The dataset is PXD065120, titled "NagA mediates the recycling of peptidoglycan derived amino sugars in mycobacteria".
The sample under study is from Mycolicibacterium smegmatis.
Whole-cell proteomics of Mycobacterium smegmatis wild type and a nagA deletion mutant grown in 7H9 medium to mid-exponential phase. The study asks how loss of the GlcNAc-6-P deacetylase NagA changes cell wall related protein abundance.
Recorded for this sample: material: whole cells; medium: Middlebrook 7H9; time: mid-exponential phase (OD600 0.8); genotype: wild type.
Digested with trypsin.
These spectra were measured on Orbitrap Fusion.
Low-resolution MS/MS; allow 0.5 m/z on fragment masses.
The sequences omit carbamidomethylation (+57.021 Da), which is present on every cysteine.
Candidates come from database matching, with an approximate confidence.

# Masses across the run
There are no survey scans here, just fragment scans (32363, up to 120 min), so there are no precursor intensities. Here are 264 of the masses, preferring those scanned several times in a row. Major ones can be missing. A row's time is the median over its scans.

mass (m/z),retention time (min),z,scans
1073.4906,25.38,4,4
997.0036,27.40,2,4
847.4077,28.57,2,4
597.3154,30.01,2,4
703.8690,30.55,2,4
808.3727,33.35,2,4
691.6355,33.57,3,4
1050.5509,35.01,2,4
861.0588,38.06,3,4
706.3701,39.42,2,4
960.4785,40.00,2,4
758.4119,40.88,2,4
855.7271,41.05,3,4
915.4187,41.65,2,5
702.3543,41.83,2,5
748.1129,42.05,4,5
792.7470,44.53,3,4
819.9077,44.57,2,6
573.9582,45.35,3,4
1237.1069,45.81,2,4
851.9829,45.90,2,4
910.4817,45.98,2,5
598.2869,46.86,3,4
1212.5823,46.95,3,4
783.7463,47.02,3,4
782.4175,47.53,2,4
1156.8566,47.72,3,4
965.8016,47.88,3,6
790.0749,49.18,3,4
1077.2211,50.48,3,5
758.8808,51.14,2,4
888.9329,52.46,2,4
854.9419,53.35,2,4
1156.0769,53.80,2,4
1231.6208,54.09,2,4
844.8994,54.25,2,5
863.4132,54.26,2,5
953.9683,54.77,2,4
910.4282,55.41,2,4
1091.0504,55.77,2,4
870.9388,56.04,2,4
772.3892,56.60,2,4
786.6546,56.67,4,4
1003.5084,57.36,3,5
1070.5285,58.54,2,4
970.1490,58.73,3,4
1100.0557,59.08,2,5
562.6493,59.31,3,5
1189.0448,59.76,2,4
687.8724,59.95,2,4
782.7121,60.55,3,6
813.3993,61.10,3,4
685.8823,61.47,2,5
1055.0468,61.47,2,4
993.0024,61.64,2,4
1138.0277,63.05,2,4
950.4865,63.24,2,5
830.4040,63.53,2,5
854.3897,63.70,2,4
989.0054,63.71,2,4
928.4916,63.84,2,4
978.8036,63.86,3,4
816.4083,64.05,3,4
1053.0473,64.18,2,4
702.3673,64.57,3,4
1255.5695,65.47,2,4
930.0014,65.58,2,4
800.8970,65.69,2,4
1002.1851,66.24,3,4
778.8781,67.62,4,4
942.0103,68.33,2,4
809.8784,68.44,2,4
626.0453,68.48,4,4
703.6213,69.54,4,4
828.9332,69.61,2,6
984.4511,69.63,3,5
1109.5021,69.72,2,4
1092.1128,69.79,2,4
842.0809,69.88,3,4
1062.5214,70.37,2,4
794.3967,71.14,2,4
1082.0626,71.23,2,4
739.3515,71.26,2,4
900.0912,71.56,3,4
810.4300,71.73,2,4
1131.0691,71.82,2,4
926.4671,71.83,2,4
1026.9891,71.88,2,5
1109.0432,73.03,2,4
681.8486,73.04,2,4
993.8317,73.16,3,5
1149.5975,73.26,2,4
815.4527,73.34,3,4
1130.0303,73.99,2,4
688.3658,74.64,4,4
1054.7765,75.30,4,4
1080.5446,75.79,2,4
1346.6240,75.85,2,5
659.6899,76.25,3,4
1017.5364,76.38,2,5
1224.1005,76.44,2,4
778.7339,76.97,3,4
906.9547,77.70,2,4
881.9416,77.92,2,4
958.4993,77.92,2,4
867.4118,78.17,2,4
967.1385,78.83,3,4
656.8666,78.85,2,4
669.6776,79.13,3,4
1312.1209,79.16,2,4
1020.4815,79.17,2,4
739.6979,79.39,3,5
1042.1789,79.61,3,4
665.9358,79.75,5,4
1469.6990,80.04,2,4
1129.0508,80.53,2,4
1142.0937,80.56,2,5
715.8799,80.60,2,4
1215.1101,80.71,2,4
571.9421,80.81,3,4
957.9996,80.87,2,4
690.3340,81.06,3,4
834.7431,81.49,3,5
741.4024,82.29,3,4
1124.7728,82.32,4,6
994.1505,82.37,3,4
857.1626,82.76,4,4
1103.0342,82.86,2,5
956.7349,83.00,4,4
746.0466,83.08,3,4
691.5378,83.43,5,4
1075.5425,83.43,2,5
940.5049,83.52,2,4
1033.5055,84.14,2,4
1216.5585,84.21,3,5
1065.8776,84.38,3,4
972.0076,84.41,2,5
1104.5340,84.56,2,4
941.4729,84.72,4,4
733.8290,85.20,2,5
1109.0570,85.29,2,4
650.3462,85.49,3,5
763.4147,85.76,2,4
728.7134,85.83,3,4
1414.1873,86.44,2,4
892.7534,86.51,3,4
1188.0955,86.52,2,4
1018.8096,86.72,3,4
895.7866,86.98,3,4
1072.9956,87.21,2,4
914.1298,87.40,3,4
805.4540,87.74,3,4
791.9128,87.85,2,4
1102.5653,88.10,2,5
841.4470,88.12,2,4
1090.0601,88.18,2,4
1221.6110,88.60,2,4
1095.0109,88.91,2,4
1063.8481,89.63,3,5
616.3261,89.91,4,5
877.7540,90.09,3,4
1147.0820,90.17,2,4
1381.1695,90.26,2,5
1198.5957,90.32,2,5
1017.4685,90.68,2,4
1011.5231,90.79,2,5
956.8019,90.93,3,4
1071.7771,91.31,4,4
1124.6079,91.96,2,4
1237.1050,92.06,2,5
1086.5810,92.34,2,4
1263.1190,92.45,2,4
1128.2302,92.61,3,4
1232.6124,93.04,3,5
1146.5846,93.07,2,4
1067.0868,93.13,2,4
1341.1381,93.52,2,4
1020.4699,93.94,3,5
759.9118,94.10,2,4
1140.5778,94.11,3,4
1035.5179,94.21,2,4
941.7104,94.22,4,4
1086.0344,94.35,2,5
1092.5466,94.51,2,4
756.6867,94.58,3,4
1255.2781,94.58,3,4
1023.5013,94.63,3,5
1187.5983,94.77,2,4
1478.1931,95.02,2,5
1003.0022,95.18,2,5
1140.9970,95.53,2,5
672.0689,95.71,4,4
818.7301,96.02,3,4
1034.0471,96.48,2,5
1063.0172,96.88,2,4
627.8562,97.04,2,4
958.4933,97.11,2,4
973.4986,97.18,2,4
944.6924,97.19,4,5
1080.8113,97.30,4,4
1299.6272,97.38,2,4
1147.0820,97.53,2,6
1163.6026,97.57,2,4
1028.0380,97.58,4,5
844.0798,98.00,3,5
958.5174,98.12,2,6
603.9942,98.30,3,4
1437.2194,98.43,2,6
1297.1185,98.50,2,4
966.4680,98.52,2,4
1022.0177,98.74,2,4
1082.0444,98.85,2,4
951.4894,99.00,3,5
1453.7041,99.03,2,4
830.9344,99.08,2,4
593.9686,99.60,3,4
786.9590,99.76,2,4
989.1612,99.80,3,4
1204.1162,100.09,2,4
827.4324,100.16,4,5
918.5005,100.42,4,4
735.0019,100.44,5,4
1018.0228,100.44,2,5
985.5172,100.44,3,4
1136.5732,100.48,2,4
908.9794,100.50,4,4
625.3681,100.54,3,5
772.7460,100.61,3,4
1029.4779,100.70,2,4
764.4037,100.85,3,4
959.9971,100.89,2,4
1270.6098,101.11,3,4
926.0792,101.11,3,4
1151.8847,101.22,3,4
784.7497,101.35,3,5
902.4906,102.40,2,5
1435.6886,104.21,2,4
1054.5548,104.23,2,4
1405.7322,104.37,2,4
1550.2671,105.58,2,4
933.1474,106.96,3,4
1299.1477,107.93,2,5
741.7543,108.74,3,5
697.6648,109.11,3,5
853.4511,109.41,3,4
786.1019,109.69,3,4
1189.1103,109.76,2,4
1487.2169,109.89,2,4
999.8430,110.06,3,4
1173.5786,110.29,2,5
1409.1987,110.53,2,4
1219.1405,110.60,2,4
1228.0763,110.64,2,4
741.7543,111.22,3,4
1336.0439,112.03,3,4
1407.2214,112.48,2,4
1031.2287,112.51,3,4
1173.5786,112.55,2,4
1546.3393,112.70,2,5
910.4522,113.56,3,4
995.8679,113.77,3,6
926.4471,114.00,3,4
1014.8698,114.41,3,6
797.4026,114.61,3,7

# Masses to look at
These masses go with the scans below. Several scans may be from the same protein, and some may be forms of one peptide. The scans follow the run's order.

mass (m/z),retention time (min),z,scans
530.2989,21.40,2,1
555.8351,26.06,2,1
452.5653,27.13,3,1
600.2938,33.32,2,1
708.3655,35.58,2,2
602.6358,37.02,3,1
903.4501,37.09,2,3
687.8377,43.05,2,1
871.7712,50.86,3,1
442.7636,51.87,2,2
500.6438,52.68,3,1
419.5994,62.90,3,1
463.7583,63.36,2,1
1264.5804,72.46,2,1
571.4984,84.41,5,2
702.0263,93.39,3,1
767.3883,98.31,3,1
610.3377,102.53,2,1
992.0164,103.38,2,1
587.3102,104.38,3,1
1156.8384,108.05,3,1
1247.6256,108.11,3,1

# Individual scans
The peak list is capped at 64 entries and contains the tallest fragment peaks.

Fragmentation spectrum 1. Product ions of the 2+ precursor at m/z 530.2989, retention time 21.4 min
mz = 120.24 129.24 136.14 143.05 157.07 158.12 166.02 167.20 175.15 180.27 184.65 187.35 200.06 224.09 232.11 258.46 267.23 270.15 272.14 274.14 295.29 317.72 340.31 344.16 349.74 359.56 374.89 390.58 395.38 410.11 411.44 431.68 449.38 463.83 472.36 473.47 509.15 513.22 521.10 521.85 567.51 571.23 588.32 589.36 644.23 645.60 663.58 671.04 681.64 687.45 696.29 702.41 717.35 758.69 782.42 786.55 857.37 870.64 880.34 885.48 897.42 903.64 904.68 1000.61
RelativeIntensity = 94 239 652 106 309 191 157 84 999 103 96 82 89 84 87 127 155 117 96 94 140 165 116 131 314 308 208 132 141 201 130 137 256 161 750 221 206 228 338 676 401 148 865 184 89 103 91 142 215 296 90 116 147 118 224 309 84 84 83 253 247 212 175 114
Matches:
1. RSTAGDVVVR | very strong
From: Ribose transport ATP-binding protein RbsA (MSMEG_3602, A0QYB7)
Peak assignments: a(1) at 129.24 | y(1)-H2O at 157.07 | y(1) at 175.15 | y(2) at 274.14 | y(4) at 472.36 | y(4) iso1 at 473.47 | precursor-H2O++ at 521.10 | b(6)-NH3 at 571.23 | b(6) at 588.32 | b(6) iso1 at 589.36 | b(7) at 687.45 | b(8) at 786.55 | b(9) at 885.48 | y(9) at 903.64

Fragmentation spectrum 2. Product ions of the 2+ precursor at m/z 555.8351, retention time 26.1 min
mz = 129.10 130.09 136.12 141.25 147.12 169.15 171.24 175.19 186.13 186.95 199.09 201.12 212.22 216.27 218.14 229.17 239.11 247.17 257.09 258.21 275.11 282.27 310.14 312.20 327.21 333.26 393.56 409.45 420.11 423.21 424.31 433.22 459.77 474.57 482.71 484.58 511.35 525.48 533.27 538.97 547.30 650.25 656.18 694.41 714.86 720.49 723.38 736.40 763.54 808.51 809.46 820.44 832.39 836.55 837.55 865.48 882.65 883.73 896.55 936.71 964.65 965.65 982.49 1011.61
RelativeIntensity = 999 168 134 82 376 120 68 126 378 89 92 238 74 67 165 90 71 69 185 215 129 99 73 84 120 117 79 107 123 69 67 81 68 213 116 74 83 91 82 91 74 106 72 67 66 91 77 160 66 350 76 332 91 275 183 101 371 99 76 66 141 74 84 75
Matches:
1. VEGLRPAIQK | very strong
From: Steroid C26-monooxygenase (MSMEG_4856, A0R1S4)
Peak assignments: y(1)-H2O at 129.10 | y(1) at 147.12 | a(2) at 201.12 | b(2) at 229.17 | y(2)-H2O at 257.09 | a(3) or y(2)-NH3 at 258.21 | y(2) at 275.11 | y(6)-H2O at 694.41 | b(7) at 723.38 | y(7)-NH3 or a(8) at 808.51 | b(8) at 836.55 | b(8) iso1 at 837.55 | y(8)-NH3 at 865.48 | y(8) at 882.65 | y(8) iso1 at 883.73 | a(9) at 936.71 | b(9) at 964.65 | b(9) iso1 at 965.65 | y(9) at 1011.61

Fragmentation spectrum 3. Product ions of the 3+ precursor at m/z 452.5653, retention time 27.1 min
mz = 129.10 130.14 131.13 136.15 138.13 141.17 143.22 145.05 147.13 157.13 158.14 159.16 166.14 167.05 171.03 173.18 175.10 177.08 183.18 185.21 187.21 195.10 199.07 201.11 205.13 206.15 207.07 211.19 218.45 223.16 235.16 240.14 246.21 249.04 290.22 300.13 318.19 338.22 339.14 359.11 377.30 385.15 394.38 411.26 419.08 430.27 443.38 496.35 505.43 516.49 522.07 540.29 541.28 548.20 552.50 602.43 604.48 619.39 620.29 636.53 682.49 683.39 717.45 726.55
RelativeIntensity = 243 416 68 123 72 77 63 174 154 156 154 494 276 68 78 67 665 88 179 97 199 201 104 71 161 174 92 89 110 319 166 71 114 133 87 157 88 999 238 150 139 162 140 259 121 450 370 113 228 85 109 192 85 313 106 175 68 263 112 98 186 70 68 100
Matches:
1. RSGEISWEHVR | moderate
From: Pyruvate dehydrogenase [ubiquinone] (poxB, A0QUP4), if the peptide is right
Peak assignments: a(1) at 129.10 | y(1)-H2O at 157.13 | imm W at 159.16 | y(1) at 175.10 | y(3) at 411.26 | b(4) at 430.27 | y(4) at 540.29 | y(4) iso1 at 541.28 | y(5) at 726.55

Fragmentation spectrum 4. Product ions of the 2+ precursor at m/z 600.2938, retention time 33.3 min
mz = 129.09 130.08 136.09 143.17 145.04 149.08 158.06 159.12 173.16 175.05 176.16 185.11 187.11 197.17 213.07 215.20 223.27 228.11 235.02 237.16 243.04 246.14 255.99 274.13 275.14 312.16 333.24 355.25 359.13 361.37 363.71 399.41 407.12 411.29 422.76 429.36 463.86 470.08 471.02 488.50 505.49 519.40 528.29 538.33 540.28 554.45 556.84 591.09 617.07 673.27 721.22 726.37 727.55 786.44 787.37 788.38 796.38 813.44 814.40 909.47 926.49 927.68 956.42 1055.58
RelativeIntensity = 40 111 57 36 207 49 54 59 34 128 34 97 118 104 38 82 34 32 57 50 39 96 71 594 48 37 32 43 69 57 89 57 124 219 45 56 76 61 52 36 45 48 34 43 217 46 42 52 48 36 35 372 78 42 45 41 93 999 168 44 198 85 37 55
Matches:
1. SGEISWEHVR | very strong
From: Pyruvate dehydrogenase [ubiquinone] (poxB, A0QUP4)
Peak assignments: b(2) at 145.04 | y(1)-NH3 at 158.06 | imm W at 159.12 | y(1) at 175.05 | a(3) at 246.14 | b(3) or y(2) at 274.13 | a(4) at 359.13 | y(5)++ at 363.71 | y(6)++ at 407.12 | y(3) at 411.29 | y(8)++ at 528.29 | y(4) at 540.28 | y(9)++ at 556.84 | y(5) at 726.37 | y(5) iso1 at 727.55 | y(6)-NH3 at 796.38 | y(6) at 813.44 | y(6) iso1 at 814.40 | y(7)-NH3 at 909.47 | y(7) at 926.49 | y(7) iso1 at 927.68 | y(8) at 1055.58

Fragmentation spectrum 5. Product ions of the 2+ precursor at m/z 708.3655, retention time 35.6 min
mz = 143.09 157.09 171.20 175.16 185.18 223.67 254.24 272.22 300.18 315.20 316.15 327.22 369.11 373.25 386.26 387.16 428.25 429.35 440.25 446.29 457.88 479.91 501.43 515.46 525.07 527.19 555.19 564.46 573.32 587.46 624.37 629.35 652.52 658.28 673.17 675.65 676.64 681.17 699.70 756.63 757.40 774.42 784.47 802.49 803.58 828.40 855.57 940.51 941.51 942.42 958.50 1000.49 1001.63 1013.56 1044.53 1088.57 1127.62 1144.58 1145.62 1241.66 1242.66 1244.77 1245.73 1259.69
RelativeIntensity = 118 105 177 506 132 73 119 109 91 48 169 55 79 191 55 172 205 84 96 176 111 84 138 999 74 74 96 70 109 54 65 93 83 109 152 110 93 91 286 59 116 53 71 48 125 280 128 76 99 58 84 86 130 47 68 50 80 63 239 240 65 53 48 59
Matches:
1. ASLDALAVNDRDR | very strong
From: Pyruvate dehydrogenase [ubiquinone] (poxB, A0QUP4)
Peak assignments: y(1)-H2O at 157.09 | y(1) at 175.16 | b(3)-H2O at 254.24 | b(3) at 272.22 | b(4)-H2O at 369.11 | b(4) at 387.16 | y(3)-H2O at 428.25 | b(5)-H2O at 440.25 | y(3) at 446.29 | y(8)++ at 479.91 | y(9)++ at 515.46 | b(7)-H2O at 624.37 | y(11)++ at 629.35 | y(5)-NH3 at 658.28 | y(12)++ at 673.17 | precursor-H2O++ at 699.70 | y(6)-NH3 at 757.40 | y(6) at 774.42 | y(7)-NH3 at 828.40 | b(9) at 855.57 | y(8)-H2O at 940.51 | y(8)-NH3 at 941.51 | y(8)-NH3 iso1 at 942.42 | y(8) at 958.50 | y(10)-NH3 at 1127.62 | y(10) at 1144.58 | b(12) at 1241.66 | b(12) iso1 at 1242.66

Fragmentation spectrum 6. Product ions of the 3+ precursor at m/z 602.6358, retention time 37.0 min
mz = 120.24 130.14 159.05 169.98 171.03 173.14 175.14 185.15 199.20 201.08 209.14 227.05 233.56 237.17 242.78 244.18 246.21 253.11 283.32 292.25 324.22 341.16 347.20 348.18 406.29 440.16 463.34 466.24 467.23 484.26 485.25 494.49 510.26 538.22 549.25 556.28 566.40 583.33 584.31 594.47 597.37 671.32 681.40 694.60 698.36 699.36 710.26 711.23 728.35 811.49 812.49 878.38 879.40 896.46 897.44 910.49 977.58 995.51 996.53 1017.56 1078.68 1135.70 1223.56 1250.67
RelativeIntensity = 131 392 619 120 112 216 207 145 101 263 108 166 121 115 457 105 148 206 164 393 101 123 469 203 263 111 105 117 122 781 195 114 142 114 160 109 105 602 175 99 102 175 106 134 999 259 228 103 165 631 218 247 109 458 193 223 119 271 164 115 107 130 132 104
Matches:
1. EAFAHDGPAVIDVHTAR | very strong
From: Pyruvate dehydrogenase [ubiquinone] (poxB, A0QUP4)
Peak assignments: a(2) at 173.14 | y(1) at 175.14 | b(2) at 201.08 | y(4)++ at 242.78 | y(2) at 246.21 | y(5)++ at 292.25 | y(3) at 347.20 | y(7)++ at 406.29 | y(4)-H2O at 466.24 | y(4)-NH3 at 467.23 | y(4) at 484.26 | y(4) iso1 at 485.25 | b(5)-H2O at 538.22 | b(5) at 556.28 | y(5) at 583.33 | y(5) iso1 at 584.31 | b(6) at 671.32 | y(13)++ at 694.60 | y(6) at 698.36 | y(6) iso1 at 699.36 | b(7)-H2O at 710.26 | b(7)-H2O iso1 at 711.23 | b(7) at 728.35 | y(7) at 811.49 | y(7) iso1 at 812.49 | b(9)-H2O at 878.38 | b(9)-H2O iso1 at 879.40 | b(9) at 896.46 | b(9) iso1 at 897.44 | y(8) at 910.49 | b(10) at 995.51 | b(10) iso1 at 996.53 | y(10) at 1078.68 | y(11) at 1135.70 | b(12) at 1223.56 | y(12) at 1250.67

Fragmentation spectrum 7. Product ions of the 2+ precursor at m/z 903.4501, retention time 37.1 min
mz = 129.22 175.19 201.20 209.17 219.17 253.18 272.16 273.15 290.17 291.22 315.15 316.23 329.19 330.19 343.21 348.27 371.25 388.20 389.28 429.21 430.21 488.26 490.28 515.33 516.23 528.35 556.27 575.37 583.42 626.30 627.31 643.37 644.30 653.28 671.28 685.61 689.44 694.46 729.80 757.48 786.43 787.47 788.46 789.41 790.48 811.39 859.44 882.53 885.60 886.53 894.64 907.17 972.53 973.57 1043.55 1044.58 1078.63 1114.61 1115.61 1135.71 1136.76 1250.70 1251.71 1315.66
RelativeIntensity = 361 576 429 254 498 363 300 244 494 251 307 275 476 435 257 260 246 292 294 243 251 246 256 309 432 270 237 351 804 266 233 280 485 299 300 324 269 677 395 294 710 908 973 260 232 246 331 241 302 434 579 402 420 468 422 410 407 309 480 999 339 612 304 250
The same neutral mass as scan 6, at another charge and at about the same time. Shared peaks include that scan's b(6), y(1), y(5), y(7), y(10), y(11), y(12) and y(13)++.
Matches:
1. EAFAHDGPAVIDVHTAR | very strong
From: Pyruvate dehydrogenase [ubiquinone] (poxB, A0QUP4)
Peak assignments: y(1) at 175.19 | b(2) at 201.20 | b(3) at 348.27 | a(5) at 528.35 | b(5) at 556.27 | y(5) at 583.42 | a(6) at 643.37 | b(6)-H2O at 653.28 | b(6) at 671.28 | y(13)++ at 694.46 | y(7) at 811.39 | precursor-H2O++ at 894.64 | y(10) at 1078.63 | y(11) at 1135.71 | y(11) iso1 at 1136.76 | y(12) at 1250.70 | y(12) iso1 at 1251.71

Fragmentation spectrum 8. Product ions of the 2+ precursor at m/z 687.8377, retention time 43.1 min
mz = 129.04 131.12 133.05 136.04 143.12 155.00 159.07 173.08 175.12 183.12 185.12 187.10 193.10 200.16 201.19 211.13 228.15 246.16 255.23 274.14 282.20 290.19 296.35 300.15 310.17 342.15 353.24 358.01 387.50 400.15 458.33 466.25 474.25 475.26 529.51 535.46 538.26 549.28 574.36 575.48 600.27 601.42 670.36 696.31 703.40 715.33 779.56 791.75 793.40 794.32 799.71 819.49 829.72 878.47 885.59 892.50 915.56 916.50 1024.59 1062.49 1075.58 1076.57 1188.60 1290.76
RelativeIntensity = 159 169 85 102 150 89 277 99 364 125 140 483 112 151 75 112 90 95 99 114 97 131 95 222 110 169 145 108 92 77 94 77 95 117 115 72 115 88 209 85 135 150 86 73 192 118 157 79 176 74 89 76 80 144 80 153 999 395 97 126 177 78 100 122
Matches:
1. SVLCPDEASLQR | very strong
From: Pyruvate dehydrogenase [ubiquinone] (poxB, A0QUP4)
Peak assignments: a(2) at 159.07 | y(1) at 175.12 | b(2) at 187.10 | b(3)-H2O at 282.20 | b(3) at 300.15 | y(8)++ at 458.33 | y(9)++ at 538.26 | y(5) at 574.36 | y(5) iso1 at 575.48 | y(6) at 703.40 | y(8) at 915.56 | y(8) iso1 at 916.50 | y(9) at 1075.58 | y(9) iso1 at 1076.57 | y(10) at 1188.60

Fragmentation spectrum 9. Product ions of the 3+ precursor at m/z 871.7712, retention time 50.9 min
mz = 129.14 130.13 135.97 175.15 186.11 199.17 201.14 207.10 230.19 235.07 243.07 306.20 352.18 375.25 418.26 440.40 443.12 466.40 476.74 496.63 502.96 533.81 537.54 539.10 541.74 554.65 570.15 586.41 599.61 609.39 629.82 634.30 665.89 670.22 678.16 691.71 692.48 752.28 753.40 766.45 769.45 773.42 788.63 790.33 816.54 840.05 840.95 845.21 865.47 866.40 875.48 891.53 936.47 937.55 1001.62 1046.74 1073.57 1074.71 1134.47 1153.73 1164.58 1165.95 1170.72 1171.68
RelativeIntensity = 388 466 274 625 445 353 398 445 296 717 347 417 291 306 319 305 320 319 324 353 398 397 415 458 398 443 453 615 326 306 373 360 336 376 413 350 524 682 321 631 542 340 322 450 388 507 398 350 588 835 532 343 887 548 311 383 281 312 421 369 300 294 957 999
Matches:
1. LLGSFNHGTM(+15.99)ANALPHAIGAQSAYR | very strong
From: Pyruvate dehydrogenase [ubiquinone] (poxB, A0QUP4)
Peak assignments: imm Y at 135.97 | y(1) at 175.15 | a(2) at 199.17 | b(13)++ at 665.89 | y(13)++ at 678.16 | y(7) at 752.28 | y(7) iso1 at 753.40 | b(7) at 769.45 | y(8) at 865.47 | y(9) at 936.47 | y(9) iso1 at 937.55 | y(10) at 1073.57 | y(22)++ at 1165.95 | y(11) at 1170.72

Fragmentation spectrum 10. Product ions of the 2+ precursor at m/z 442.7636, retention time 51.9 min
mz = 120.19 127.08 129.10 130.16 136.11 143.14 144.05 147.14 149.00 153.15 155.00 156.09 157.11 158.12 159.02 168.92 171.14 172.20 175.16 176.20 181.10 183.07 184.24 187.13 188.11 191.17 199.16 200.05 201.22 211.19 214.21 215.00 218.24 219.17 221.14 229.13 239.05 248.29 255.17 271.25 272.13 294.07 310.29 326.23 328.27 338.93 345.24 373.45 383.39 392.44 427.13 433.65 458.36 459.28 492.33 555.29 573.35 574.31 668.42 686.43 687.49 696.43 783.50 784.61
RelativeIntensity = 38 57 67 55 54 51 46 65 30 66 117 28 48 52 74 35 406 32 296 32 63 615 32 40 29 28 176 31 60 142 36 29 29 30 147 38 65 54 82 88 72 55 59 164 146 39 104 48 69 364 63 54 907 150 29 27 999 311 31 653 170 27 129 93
Matches:
1. TPIDLGLR | very strong
From: Pyruvate dehydrogenase [ubiquinone] (poxB, A0QUP4)
Peak assignments: y(1)-H2O at 157.11 | y(1)-NH3 at 158.12 | a(2) at 171.14 | y(1) at 175.16 | b(2)-H2O at 181.10 | b(2) at 199.16 | y(2)-NH3 at 271.25 | y(3)-NH3 at 328.27 | y(3) at 345.24 | y(7)++ at 392.44 | y(4) at 458.36 | y(4) iso1 at 459.28 | y(5)-H2O at 555.29 | y(5) at 573.35 | y(5) iso1 at 574.31 | y(6)-H2O at 668.42 | y(6) at 686.43 | y(6) iso1 at 687.49 | y(7) at 783.50

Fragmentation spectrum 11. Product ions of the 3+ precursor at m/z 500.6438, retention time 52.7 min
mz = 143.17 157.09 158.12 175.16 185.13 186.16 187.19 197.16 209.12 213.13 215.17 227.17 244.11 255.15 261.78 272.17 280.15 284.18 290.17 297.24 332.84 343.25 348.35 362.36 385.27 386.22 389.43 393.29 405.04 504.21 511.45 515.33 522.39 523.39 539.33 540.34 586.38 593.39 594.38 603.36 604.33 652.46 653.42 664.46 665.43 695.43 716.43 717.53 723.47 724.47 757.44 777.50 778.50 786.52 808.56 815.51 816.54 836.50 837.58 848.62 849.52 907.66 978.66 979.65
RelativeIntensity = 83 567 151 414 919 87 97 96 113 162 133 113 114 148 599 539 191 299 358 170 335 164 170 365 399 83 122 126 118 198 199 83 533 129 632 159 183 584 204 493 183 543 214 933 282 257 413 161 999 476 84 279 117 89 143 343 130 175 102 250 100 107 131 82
Matches:
1. SRVPVLAIAAHIPR | very strong
From: Pyruvate dehydrogenase [ubiquinone] (poxB, A0QUP4)
Peak assignments: y(1)-H2O at 157.09 | y(1) at 175.16 | b(2)-NH3 at 227.17 | b(2) at 244.11 | y(2)-NH3 at 255.15 | y(4)++ at 261.78 | y(2) at 272.17 | y(5)++ at 297.24 | y(6)++ at 332.84 | b(3) at 343.25 | b(7)++ at 362.36 | y(3) at 385.27 | y(3) iso1 at 386.22 | y(7)++ at 389.43 | y(4) at 522.39 | y(4) iso1 at 523.39 | b(5) at 539.33 | b(5) iso1 at 540.34 | y(5) at 593.39 | y(5) iso1 at 594.38 | b(6) at 652.46 | b(6) iso1 at 653.42 | y(6) at 664.46 | y(6) iso1 at 665.43 | b(7) at 723.47 | b(7) iso1 at 724.47 | y(7) at 777.50 | y(7) iso1 at 778.50 | b(8) at 836.50 | b(8) iso1 at 837.58 | y(8) at 848.62 | y(8) iso1 at 849.52 | b(9) at 907.66 | b(10) at 978.66 | b(10) iso1 at 979.65

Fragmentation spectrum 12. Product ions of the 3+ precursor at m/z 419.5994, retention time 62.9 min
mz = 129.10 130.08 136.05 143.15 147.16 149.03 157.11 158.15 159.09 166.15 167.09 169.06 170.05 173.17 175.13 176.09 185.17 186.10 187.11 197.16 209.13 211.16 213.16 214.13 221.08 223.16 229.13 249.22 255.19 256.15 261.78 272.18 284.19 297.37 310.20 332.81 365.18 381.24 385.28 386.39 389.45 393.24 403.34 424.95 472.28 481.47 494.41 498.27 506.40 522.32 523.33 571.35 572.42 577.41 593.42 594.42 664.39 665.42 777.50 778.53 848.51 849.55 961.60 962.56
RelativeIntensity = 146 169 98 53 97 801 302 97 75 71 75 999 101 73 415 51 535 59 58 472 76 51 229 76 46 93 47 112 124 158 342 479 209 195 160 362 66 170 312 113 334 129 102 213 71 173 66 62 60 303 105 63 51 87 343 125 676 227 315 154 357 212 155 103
Against scan 11, the neutral mass is about 243.13 Da lighter. Shared peaks include that scan's y(2), y(3), y(4), y(4)++, y(6), y(7), y(7)++ and y(8).
Matches:
1. VPVLAIAAHIPR | very strong
From: Pyruvate dehydrogenase [ubiquinone] (poxB, A0QUP4)
Peak assignments: y(1)-H2O at 157.11 | a(2) at 169.06 | y(1) at 175.13 | b(2) at 197.16 | y(2)-NH3 at 255.19 | y(4)++ at 261.78 | y(2) at 272.18 | b(6)++ or y(5)++ at 297.37 | y(6)++ or b(7)++ at 332.81 | y(3) at 385.28 | y(3) iso1 at 386.39 | y(7)++ at 389.45 | y(8)++ at 424.95 | y(9)++ at 481.47 | y(4) at 522.32 | y(4) iso1 at 523.33 | y(5) or b(6) at 593.42 | y(6) at 664.39 | y(6) iso1 at 665.42 | y(7) at 777.50 | y(7) iso1 at 778.53 | y(8) at 848.51 | y(8) iso1 at 849.55 | y(9) at 961.60 | y(9) iso1 at 962.56

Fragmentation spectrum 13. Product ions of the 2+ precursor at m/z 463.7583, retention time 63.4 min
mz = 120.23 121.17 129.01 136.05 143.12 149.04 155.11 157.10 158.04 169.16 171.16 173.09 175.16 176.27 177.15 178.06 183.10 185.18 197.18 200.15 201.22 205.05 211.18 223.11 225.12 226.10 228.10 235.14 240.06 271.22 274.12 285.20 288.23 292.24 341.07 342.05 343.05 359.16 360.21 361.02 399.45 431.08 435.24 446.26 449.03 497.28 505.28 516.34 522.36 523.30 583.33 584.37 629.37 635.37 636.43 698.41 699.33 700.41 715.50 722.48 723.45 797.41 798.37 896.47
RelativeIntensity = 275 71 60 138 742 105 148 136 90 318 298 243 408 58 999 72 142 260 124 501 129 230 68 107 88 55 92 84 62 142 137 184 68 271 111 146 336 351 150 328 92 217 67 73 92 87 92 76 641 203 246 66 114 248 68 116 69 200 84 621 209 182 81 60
Matches:
1. GFSLYAIR | very strong
From: Pyruvate dehydrogenase [ubiquinone] (poxB, A0QUP4)
Peak assignments: imm F at 120.23 | imm Y at 136.05 | y(1)-H2O at 157.10 | y(1) at 175.16 | a(2) at 177.15 | b(2) at 205.05 | y(2)-NH3 at 271.22 | b(3)-H2O at 274.12 | y(2) at 288.23 | b(3) at 292.24 | y(3) at 359.16 | y(7)++ at 435.24 | y(4)-NH3 at 505.28 | y(4) at 522.36 | y(4) iso1 at 523.30 | y(5) at 635.37 | y(5) iso1 at 636.43 | y(6) at 722.48 | y(6) iso1 at 723.45

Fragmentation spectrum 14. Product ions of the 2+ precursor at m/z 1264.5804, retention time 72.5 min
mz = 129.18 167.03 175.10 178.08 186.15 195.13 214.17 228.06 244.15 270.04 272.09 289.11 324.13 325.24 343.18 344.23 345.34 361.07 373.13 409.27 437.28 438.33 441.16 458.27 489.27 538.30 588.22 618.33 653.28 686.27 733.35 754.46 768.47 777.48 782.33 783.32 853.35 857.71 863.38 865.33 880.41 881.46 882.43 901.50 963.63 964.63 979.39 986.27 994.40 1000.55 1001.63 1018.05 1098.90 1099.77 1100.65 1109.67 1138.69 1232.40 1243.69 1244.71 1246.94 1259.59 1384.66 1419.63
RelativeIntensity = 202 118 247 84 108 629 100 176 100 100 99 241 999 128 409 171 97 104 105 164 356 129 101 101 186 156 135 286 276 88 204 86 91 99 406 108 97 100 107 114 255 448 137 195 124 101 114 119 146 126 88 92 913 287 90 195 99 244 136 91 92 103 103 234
Matches:
1. GHEITDEVIDGPQSAVFDEAENR | very strong
From: Ornithine carbamoyltransferase (argF, A0QYS8)
Peak assignments: a(2) at 167.03 | y(1) at 175.10 | b(2) at 195.13 | y(2) at 289.11 | b(3) at 324.13 | a(4) at 409.27 | b(4) at 437.28 | b(4) iso1 at 438.33 | y(4) at 489.27 | b(5) at 538.30 | y(5) at 618.33 | b(6) at 653.28 | y(6) at 733.35 | a(7) at 754.46 | b(7) at 782.33 | b(7) iso1 at 783.32 | a(8) at 853.35 | b(8)-H2O or y(7)-NH3 at 863.38 | y(7) at 880.41 | b(8) at 881.46 | b(8) iso1 at 882.43 | y(8) at 979.39 | b(9) at 994.40 | b(10) at 1109.67 | y(13) at 1419.63

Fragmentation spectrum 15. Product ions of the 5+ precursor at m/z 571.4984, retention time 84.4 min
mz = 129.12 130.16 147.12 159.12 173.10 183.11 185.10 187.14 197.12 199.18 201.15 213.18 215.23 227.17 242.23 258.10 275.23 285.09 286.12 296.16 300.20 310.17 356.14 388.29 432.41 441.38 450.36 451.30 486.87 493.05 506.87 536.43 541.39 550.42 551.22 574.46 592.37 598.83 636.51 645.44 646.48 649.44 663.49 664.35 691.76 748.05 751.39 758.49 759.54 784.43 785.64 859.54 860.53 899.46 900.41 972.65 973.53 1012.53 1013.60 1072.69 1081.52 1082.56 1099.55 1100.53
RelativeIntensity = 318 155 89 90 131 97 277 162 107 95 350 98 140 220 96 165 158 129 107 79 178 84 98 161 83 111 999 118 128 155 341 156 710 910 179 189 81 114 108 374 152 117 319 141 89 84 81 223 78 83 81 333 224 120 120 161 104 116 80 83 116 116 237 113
Matches:
1. HFLRDDDLSPEEQAEVLTLAADLKK | very strong
From: Ornithine carbamoyltransferase (argF, A0QYS8)
Peak assignments: y(1)-H2O at 129.12 | y(1) at 147.12 | y(2) at 275.23 | b(2) at 285.09 | y(3) at 388.29 | b(7)++ at 450.36 | y(9)++ at 486.87 | b(8)++ at 506.87 | y(10)++ or b(4)-H2O at 536.43 | b(9)++ at 550.42 | y(5) at 574.46 | b(10)++ at 598.83 | y(12)++ at 636.51 | y(6) at 645.44 | y(6) iso1 at 646.48 | b(11)++ at 663.49 | y(7) at 758.49 | y(7) iso1 at 759.54 | b(6) at 784.43 | y(8) at 859.54 | y(8) iso1 at 860.53 | b(7) at 899.46 | y(9) at 972.65 | y(9) iso1 at 973.53 | b(8) at 1012.53 | b(8) iso1 at 1013.60 | b(9)-H2O at 1081.52 | b(9) at 1099.55 | b(9) iso1 at 1100.53

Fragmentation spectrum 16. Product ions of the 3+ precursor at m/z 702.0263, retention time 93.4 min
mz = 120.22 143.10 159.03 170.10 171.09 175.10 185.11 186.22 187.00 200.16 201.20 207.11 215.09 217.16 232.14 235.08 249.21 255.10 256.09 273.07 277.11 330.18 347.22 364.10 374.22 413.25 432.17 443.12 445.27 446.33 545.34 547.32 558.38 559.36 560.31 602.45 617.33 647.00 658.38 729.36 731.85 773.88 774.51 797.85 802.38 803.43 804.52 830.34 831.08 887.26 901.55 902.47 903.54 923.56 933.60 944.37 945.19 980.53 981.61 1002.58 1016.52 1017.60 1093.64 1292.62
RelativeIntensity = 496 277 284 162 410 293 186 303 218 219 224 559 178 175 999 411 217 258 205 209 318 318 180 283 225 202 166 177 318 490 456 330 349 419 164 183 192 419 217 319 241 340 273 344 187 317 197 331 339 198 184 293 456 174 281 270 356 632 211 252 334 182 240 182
Matches:
1. FSFEMGIAQLGGHAIVVDGR | very strong
From: Ornithine carbamoyltransferase (argF, A0QYS8)
Peak assignments: imm F at 120.22 | y(1) at 175.10 | a(2) at 207.11 | y(2)-NH3 at 215.09 | b(2)-H2O at 217.16 | y(2) at 232.14 | b(2) at 235.08 | y(5)++ at 273.07 | y(3)-NH3 or y(6)++ at 330.18 | y(3) at 347.22 | b(3)-H2O at 364.10 | y(4) at 446.33 | y(5) at 545.34 | y(11)++ at 547.32 | y(12)-H2O++ at 602.45 | y(13)++ at 647.00 | y(6) at 658.38 | y(7) at 729.36 | y(15)++ at 731.85 | y(16)++ at 797.85 | b(16)++ at 830.34 | y(9) at 923.56 | y(10) at 980.53 | y(10) iso1 at 981.61 | y(11) at 1093.64 | y(13) at 1292.62

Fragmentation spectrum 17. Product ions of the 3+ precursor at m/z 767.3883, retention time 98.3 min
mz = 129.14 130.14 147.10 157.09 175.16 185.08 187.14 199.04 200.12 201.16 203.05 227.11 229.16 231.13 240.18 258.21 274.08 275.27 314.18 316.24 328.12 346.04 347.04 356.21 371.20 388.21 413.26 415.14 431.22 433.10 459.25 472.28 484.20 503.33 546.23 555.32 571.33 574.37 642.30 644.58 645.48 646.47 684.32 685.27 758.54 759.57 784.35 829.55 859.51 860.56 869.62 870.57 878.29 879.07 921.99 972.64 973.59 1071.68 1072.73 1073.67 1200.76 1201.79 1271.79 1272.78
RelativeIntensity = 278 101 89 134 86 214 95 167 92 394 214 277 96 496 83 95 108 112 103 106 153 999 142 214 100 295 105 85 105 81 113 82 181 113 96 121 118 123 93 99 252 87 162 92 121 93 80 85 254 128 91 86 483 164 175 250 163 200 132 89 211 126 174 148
Relative to scan 15, the neutral mass is about 553.31 Da lighter. Shared peaks include that scan's y(1), y(2), y(3), y(5), y(6), y(7), y(8) and y(9). Shifted by that mass: that scan's b(6) to 231.13 (b(2) here), b(7) to 346.04 (b(3) here), b(8) to 459.25 (b(4) here), b(9) to 546.23 (b(5) here).
Matches:
1. DDDLSPEEQAEVLTLAADLKK | very strong
From: Ornithine carbamoyltransferase (argF, A0QYS8)
Peak assignments: y(1)-H2O at 129.14 | y(1) at 147.10 | a(2) at 203.05 | b(2) at 231.13 | y(2)-NH3 at 258.21 | y(2) at 275.27 | b(3)-H2O at 328.12 | b(3) at 346.04 | y(3) at 388.21 | a(4) at 431.22 | b(4) at 459.25 | y(4) at 503.33 | b(5) at 546.23 | y(5) at 574.37 | y(6) at 645.48 | y(6) iso1 at 646.47 | y(7) at 758.54 | y(15)++ at 829.55 | y(8) at 859.51 | y(8) iso1 at 860.56 | y(16)++ at 878.29 | y(17)++ at 921.99 | y(9) at 972.64 | y(9) iso1 at 973.59 | y(10) at 1071.68 | y(10) iso1 at 1072.73 | y(11) at 1200.76 | y(11) iso1 at 1201.79 | y(12) at 1271.79 | y(12) iso1 at 1272.78

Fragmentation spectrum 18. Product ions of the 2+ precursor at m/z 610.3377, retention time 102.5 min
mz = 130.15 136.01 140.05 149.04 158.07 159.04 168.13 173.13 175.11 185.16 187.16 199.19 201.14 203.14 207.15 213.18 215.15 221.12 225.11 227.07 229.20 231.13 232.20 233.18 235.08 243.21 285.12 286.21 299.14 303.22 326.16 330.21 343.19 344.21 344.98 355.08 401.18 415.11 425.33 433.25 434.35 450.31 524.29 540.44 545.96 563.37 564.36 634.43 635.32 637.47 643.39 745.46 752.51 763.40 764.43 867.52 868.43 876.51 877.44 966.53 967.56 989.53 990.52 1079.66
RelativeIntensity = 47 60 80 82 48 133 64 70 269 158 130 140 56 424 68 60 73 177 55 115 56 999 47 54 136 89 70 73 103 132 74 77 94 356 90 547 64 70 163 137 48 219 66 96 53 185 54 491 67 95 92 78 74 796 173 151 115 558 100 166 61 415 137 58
Matches:
1. TELLEAIFGAR | very strong
From: Ribose transport ATP-binding protein RbsA (MSMEG_3602, A0QYB7)
Peak assignments: y(1)-NH3 at 158.07 | y(1) at 175.11 | a(2) at 203.14 | b(2)-H2O at 213.18 | y(2)-NH3 at 229.20 | b(2) at 231.13 | y(3)-H2O at 285.12 | y(3)-NH3 at 286.21 | y(3) at 303.22 | b(3)-H2O at 326.16 | b(3) at 344.21 | y(4)-NH3 at 433.25 | y(4)-NH3 iso1 at 434.35 | y(4) at 450.31 | y(5) at 563.37 | y(5) iso1 at 564.36 | y(6) at 634.43 | y(6) iso1 at 635.32 | y(7)-H2O at 745.46 | b(7)-H2O at 752.51 | y(7) at 763.40 | y(7) iso1 at 764.43 | y(8) at 876.51 | y(8) iso1 at 877.44 | y(9) at 989.53 | y(9) iso1 at 990.52

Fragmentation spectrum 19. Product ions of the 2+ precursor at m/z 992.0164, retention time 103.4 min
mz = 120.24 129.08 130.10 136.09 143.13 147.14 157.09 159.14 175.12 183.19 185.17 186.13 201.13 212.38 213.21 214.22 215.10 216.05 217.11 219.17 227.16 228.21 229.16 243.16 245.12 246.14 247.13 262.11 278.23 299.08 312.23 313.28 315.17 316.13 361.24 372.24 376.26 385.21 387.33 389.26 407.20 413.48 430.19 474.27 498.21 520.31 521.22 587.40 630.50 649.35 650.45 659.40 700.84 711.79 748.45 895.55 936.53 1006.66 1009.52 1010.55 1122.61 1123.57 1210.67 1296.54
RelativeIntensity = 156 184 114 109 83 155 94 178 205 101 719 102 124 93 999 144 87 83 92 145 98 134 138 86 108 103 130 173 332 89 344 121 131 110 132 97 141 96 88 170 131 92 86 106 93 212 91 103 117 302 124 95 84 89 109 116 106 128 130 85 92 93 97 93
Matches:
1. VIVFNNSSLNFVELEMK | very strong
From: Pyruvate dehydrogenase [ubiquinone] (poxB, A0QUP4)
Peak assignments: imm F at 120.24 | y(1)-H2O at 129.08 | y(1) at 147.14 | a(2) at 185.17 | b(2) at 213.21 | y(2) at 278.23 | b(3) at 312.23 | y(3) at 407.20 | y(4) at 520.31 | y(4) iso1 at 521.22 | y(5) at 649.35 | y(5) iso1 at 650.45 | a(6) at 659.40 | y(6) at 748.45 | y(7) at 895.55 | y(8) at 1009.52 | y(8) iso1 at 1010.55 | y(9) at 1122.61 | y(11) at 1296.54

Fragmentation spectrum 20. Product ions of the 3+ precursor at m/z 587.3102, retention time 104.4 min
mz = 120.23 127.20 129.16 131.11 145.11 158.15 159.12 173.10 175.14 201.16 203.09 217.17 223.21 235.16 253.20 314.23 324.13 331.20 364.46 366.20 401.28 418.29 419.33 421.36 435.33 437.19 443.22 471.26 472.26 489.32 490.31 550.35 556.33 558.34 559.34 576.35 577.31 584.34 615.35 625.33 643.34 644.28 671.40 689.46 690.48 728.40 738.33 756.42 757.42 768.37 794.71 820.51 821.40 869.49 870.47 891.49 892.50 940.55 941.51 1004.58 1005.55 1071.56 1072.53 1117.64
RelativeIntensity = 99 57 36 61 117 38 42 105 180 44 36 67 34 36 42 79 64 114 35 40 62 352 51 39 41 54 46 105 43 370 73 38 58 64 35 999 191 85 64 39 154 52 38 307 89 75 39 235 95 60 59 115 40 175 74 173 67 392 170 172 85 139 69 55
Matches:
1. ATFADHIIAMLSASGVR | very strong
From: Pyruvate dehydrogenase [ubiquinone] (poxB, A0QUP4)
Peak assignments: imm F at 120.23 | a(2) at 145.11 | y(1)-NH3 at 158.15 | b(2) at 173.10 | y(1) at 175.14 | y(3)-NH3 at 314.23 | y(3) at 331.20 | y(4)-NH3 at 401.28 | y(4) at 418.29 | y(4) iso1 at 419.33 | b(8)++ at 435.33 | y(5) at 489.32 | y(5) iso1 at 490.31 | y(6)-H2O at 558.34 | y(6) at 576.35 | y(6) iso1 at 577.31 | a(6) at 615.35 | b(6)-H2O at 625.33 | b(6) at 643.34 | b(6) iso1 at 644.28 | y(7)-H2O at 671.40 | y(7) at 689.46 | y(7) iso1 at 690.48 | a(7) at 728.40 | b(7)-H2O at 738.33 | b(7) at 756.42 | b(7) iso1 at 757.42 | y(8) at 820.51 | y(8) iso1 at 821.40 | b(8) at 869.49 | b(8) iso1 at 870.47 | y(9) at 891.49 | y(9) iso1 at 892.50 | b(9) at 940.55 | b(9) iso1 at 941.51 | y(10) at 1004.58 | y(10) iso1 at 1005.55 | b(10) at 1071.56 | b(10) iso1 at 1072.53 | y(11) at 1117.64

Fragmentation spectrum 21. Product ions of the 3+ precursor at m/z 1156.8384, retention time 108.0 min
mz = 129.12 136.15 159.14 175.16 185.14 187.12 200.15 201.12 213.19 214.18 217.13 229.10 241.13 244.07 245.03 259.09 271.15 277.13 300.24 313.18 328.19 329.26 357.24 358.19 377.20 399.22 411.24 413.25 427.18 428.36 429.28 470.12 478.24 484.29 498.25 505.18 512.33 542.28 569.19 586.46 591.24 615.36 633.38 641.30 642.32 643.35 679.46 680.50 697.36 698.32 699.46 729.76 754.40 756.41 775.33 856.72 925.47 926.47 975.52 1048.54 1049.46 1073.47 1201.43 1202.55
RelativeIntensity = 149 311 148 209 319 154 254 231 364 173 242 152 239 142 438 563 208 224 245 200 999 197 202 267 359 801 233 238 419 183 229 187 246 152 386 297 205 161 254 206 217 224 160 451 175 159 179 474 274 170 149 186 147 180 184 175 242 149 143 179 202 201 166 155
Matches:
1. LVDALEDSDDVQDVYTNM(+15.99)DIPDDVAAQLDEE | strong
From: Probable transcriptional regulatory protein MSMEG_2940/MSMEI_2866 (MSMEG_2940, A0QWH1)
Peak assignments: imm Y at 136.15 | a(2) at 185.14 | b(2) at 213.19 | y(2)-H2O at 259.09 | y(2) at 277.13 | a(3) at 300.24 | b(3) at 328.19 | b(4) at 399.22 | a(5) at 484.29 | y(4) at 505.18 | b(5) at 512.33 | y(5) at 633.38 | b(6) at 641.30 | b(6) iso1 at 642.32 | b(7) at 756.41 | y(7) at 775.33 | b(10) at 1073.47 | y(11) at 1201.43 | y(11) iso1 at 1202.55

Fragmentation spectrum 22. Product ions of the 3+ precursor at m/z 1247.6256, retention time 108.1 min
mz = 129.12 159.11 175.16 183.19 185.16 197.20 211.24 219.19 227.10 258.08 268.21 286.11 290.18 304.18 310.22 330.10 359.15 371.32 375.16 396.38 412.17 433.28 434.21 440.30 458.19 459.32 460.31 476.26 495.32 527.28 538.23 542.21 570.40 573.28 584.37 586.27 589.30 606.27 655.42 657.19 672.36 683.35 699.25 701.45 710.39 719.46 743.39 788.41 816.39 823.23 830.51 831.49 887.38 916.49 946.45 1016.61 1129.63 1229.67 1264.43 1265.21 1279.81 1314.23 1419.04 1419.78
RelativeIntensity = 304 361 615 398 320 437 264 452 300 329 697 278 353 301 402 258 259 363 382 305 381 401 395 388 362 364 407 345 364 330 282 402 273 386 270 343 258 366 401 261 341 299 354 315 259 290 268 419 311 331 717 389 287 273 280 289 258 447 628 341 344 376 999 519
Matches:
1. LTAM(+15.99)ASGASVPIVNALSDEFHPCQVLADLQTLAER | strong
From: Ornithine carbamoyltransferase (argF, A0QYS8)
Peak assignments: y(1) at 175.16 | a(3) at 258.08 | b(3) at 286.11 | y(2) at 304.18 | y(6)++ at 359.15 | y(3) at 375.16 | b(4) at 433.28 | y(5) at 589.30 | b(8) at 719.46 | y(7) at 830.51 | y(7) iso1 at 831.49 | b(10)-H2O at 887.38 | y(25)+++ at 946.45 | y(9) at 1016.61 | y(10) at 1129.63 | y(22)++ at 1264.43 | y(25)++ at 1419.04

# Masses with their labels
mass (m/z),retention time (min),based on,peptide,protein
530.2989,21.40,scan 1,RSTAGDVVVR,Ribose transport ATP-binding protein RbsA (A0QYB7)
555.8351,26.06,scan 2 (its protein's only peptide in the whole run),VEGLRPAIQK,Steroid C26-monooxygenase (A0R1S4) (rests on one peptide)
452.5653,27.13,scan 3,RSGEISWEHVR (uncertain),"poxB, if the peptide is right"
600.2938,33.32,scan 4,SGEISWEHVR,poxB
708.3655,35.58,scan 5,ASLDALAVNDRDR,poxB
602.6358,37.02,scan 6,EAFAHDGPAVIDVHTAR,poxB
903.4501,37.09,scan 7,EAFAHDGPAVIDVHTAR,poxB
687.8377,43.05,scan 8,SVLCPDEASLQR,poxB
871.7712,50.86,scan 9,LLGSFNHGTM(+15.99)ANALPHAIGAQSAYR,poxB
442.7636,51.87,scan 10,TPIDLGLR,poxB
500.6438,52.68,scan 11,SRVPVLAIAAHIPR,poxB
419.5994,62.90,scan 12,VPVLAIAAHIPR,poxB
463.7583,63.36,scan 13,GFSLYAIR,poxB
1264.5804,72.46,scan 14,GHEITDEVIDGPQSAVFDEAENR,argF
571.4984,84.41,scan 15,HFLRDDDLSPEEQAEVLTLAADLKK,argF
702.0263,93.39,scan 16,FSFEMGIAQLGGHAIVVDGR,argF
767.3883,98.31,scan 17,DDDLSPEEQAEVLTLAADLKK,argF
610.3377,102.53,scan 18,TELLEAIFGAR,Ribose transport ATP-binding protein RbsA (A0QYB7)
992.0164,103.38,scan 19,VIVFNNSSLNFVELEMK,poxB
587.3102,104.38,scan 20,ATFADHIIAMLSASGVR,poxB
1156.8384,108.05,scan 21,LVDALEDSDDVQDVYTNM(+15.99)DIPDDVAAQLDEE,MSMEG_2940
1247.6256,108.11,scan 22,LTAM(+15.99)ASGASVPIVNALSDEFHPCQVLADLQTLAER,argF

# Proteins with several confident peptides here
- Scans 1 and 18: 2 peptides of Ribose transport ATP-binding protein RbsA (MSMEG_3602, A0QYB7). These scans cover residues 294-314 of its 512 residues.
- Scans 4, 5, 6, 7, 8, 9, 10, 11, 12, 13, 19 and 20: 11 peptides of Pyruvate dehydrogenase [ubiquinone] (poxB, A0QUP4). These scans cover residues 2-18, 38-47, 90-103, 180-191, 300-307, 342-354, 399-423, 455-471, 513-529 and 545-552 of its 576 residues. Scan 3 may belong here too.
- Scans 14, 15, 16, 17 and 22: 5 peptides of Ornithine carbamoyltransferase (argF, A0QYS8). These scans cover residues 4-28, 55-74, 108-142 and 270-292 of its 307 residues.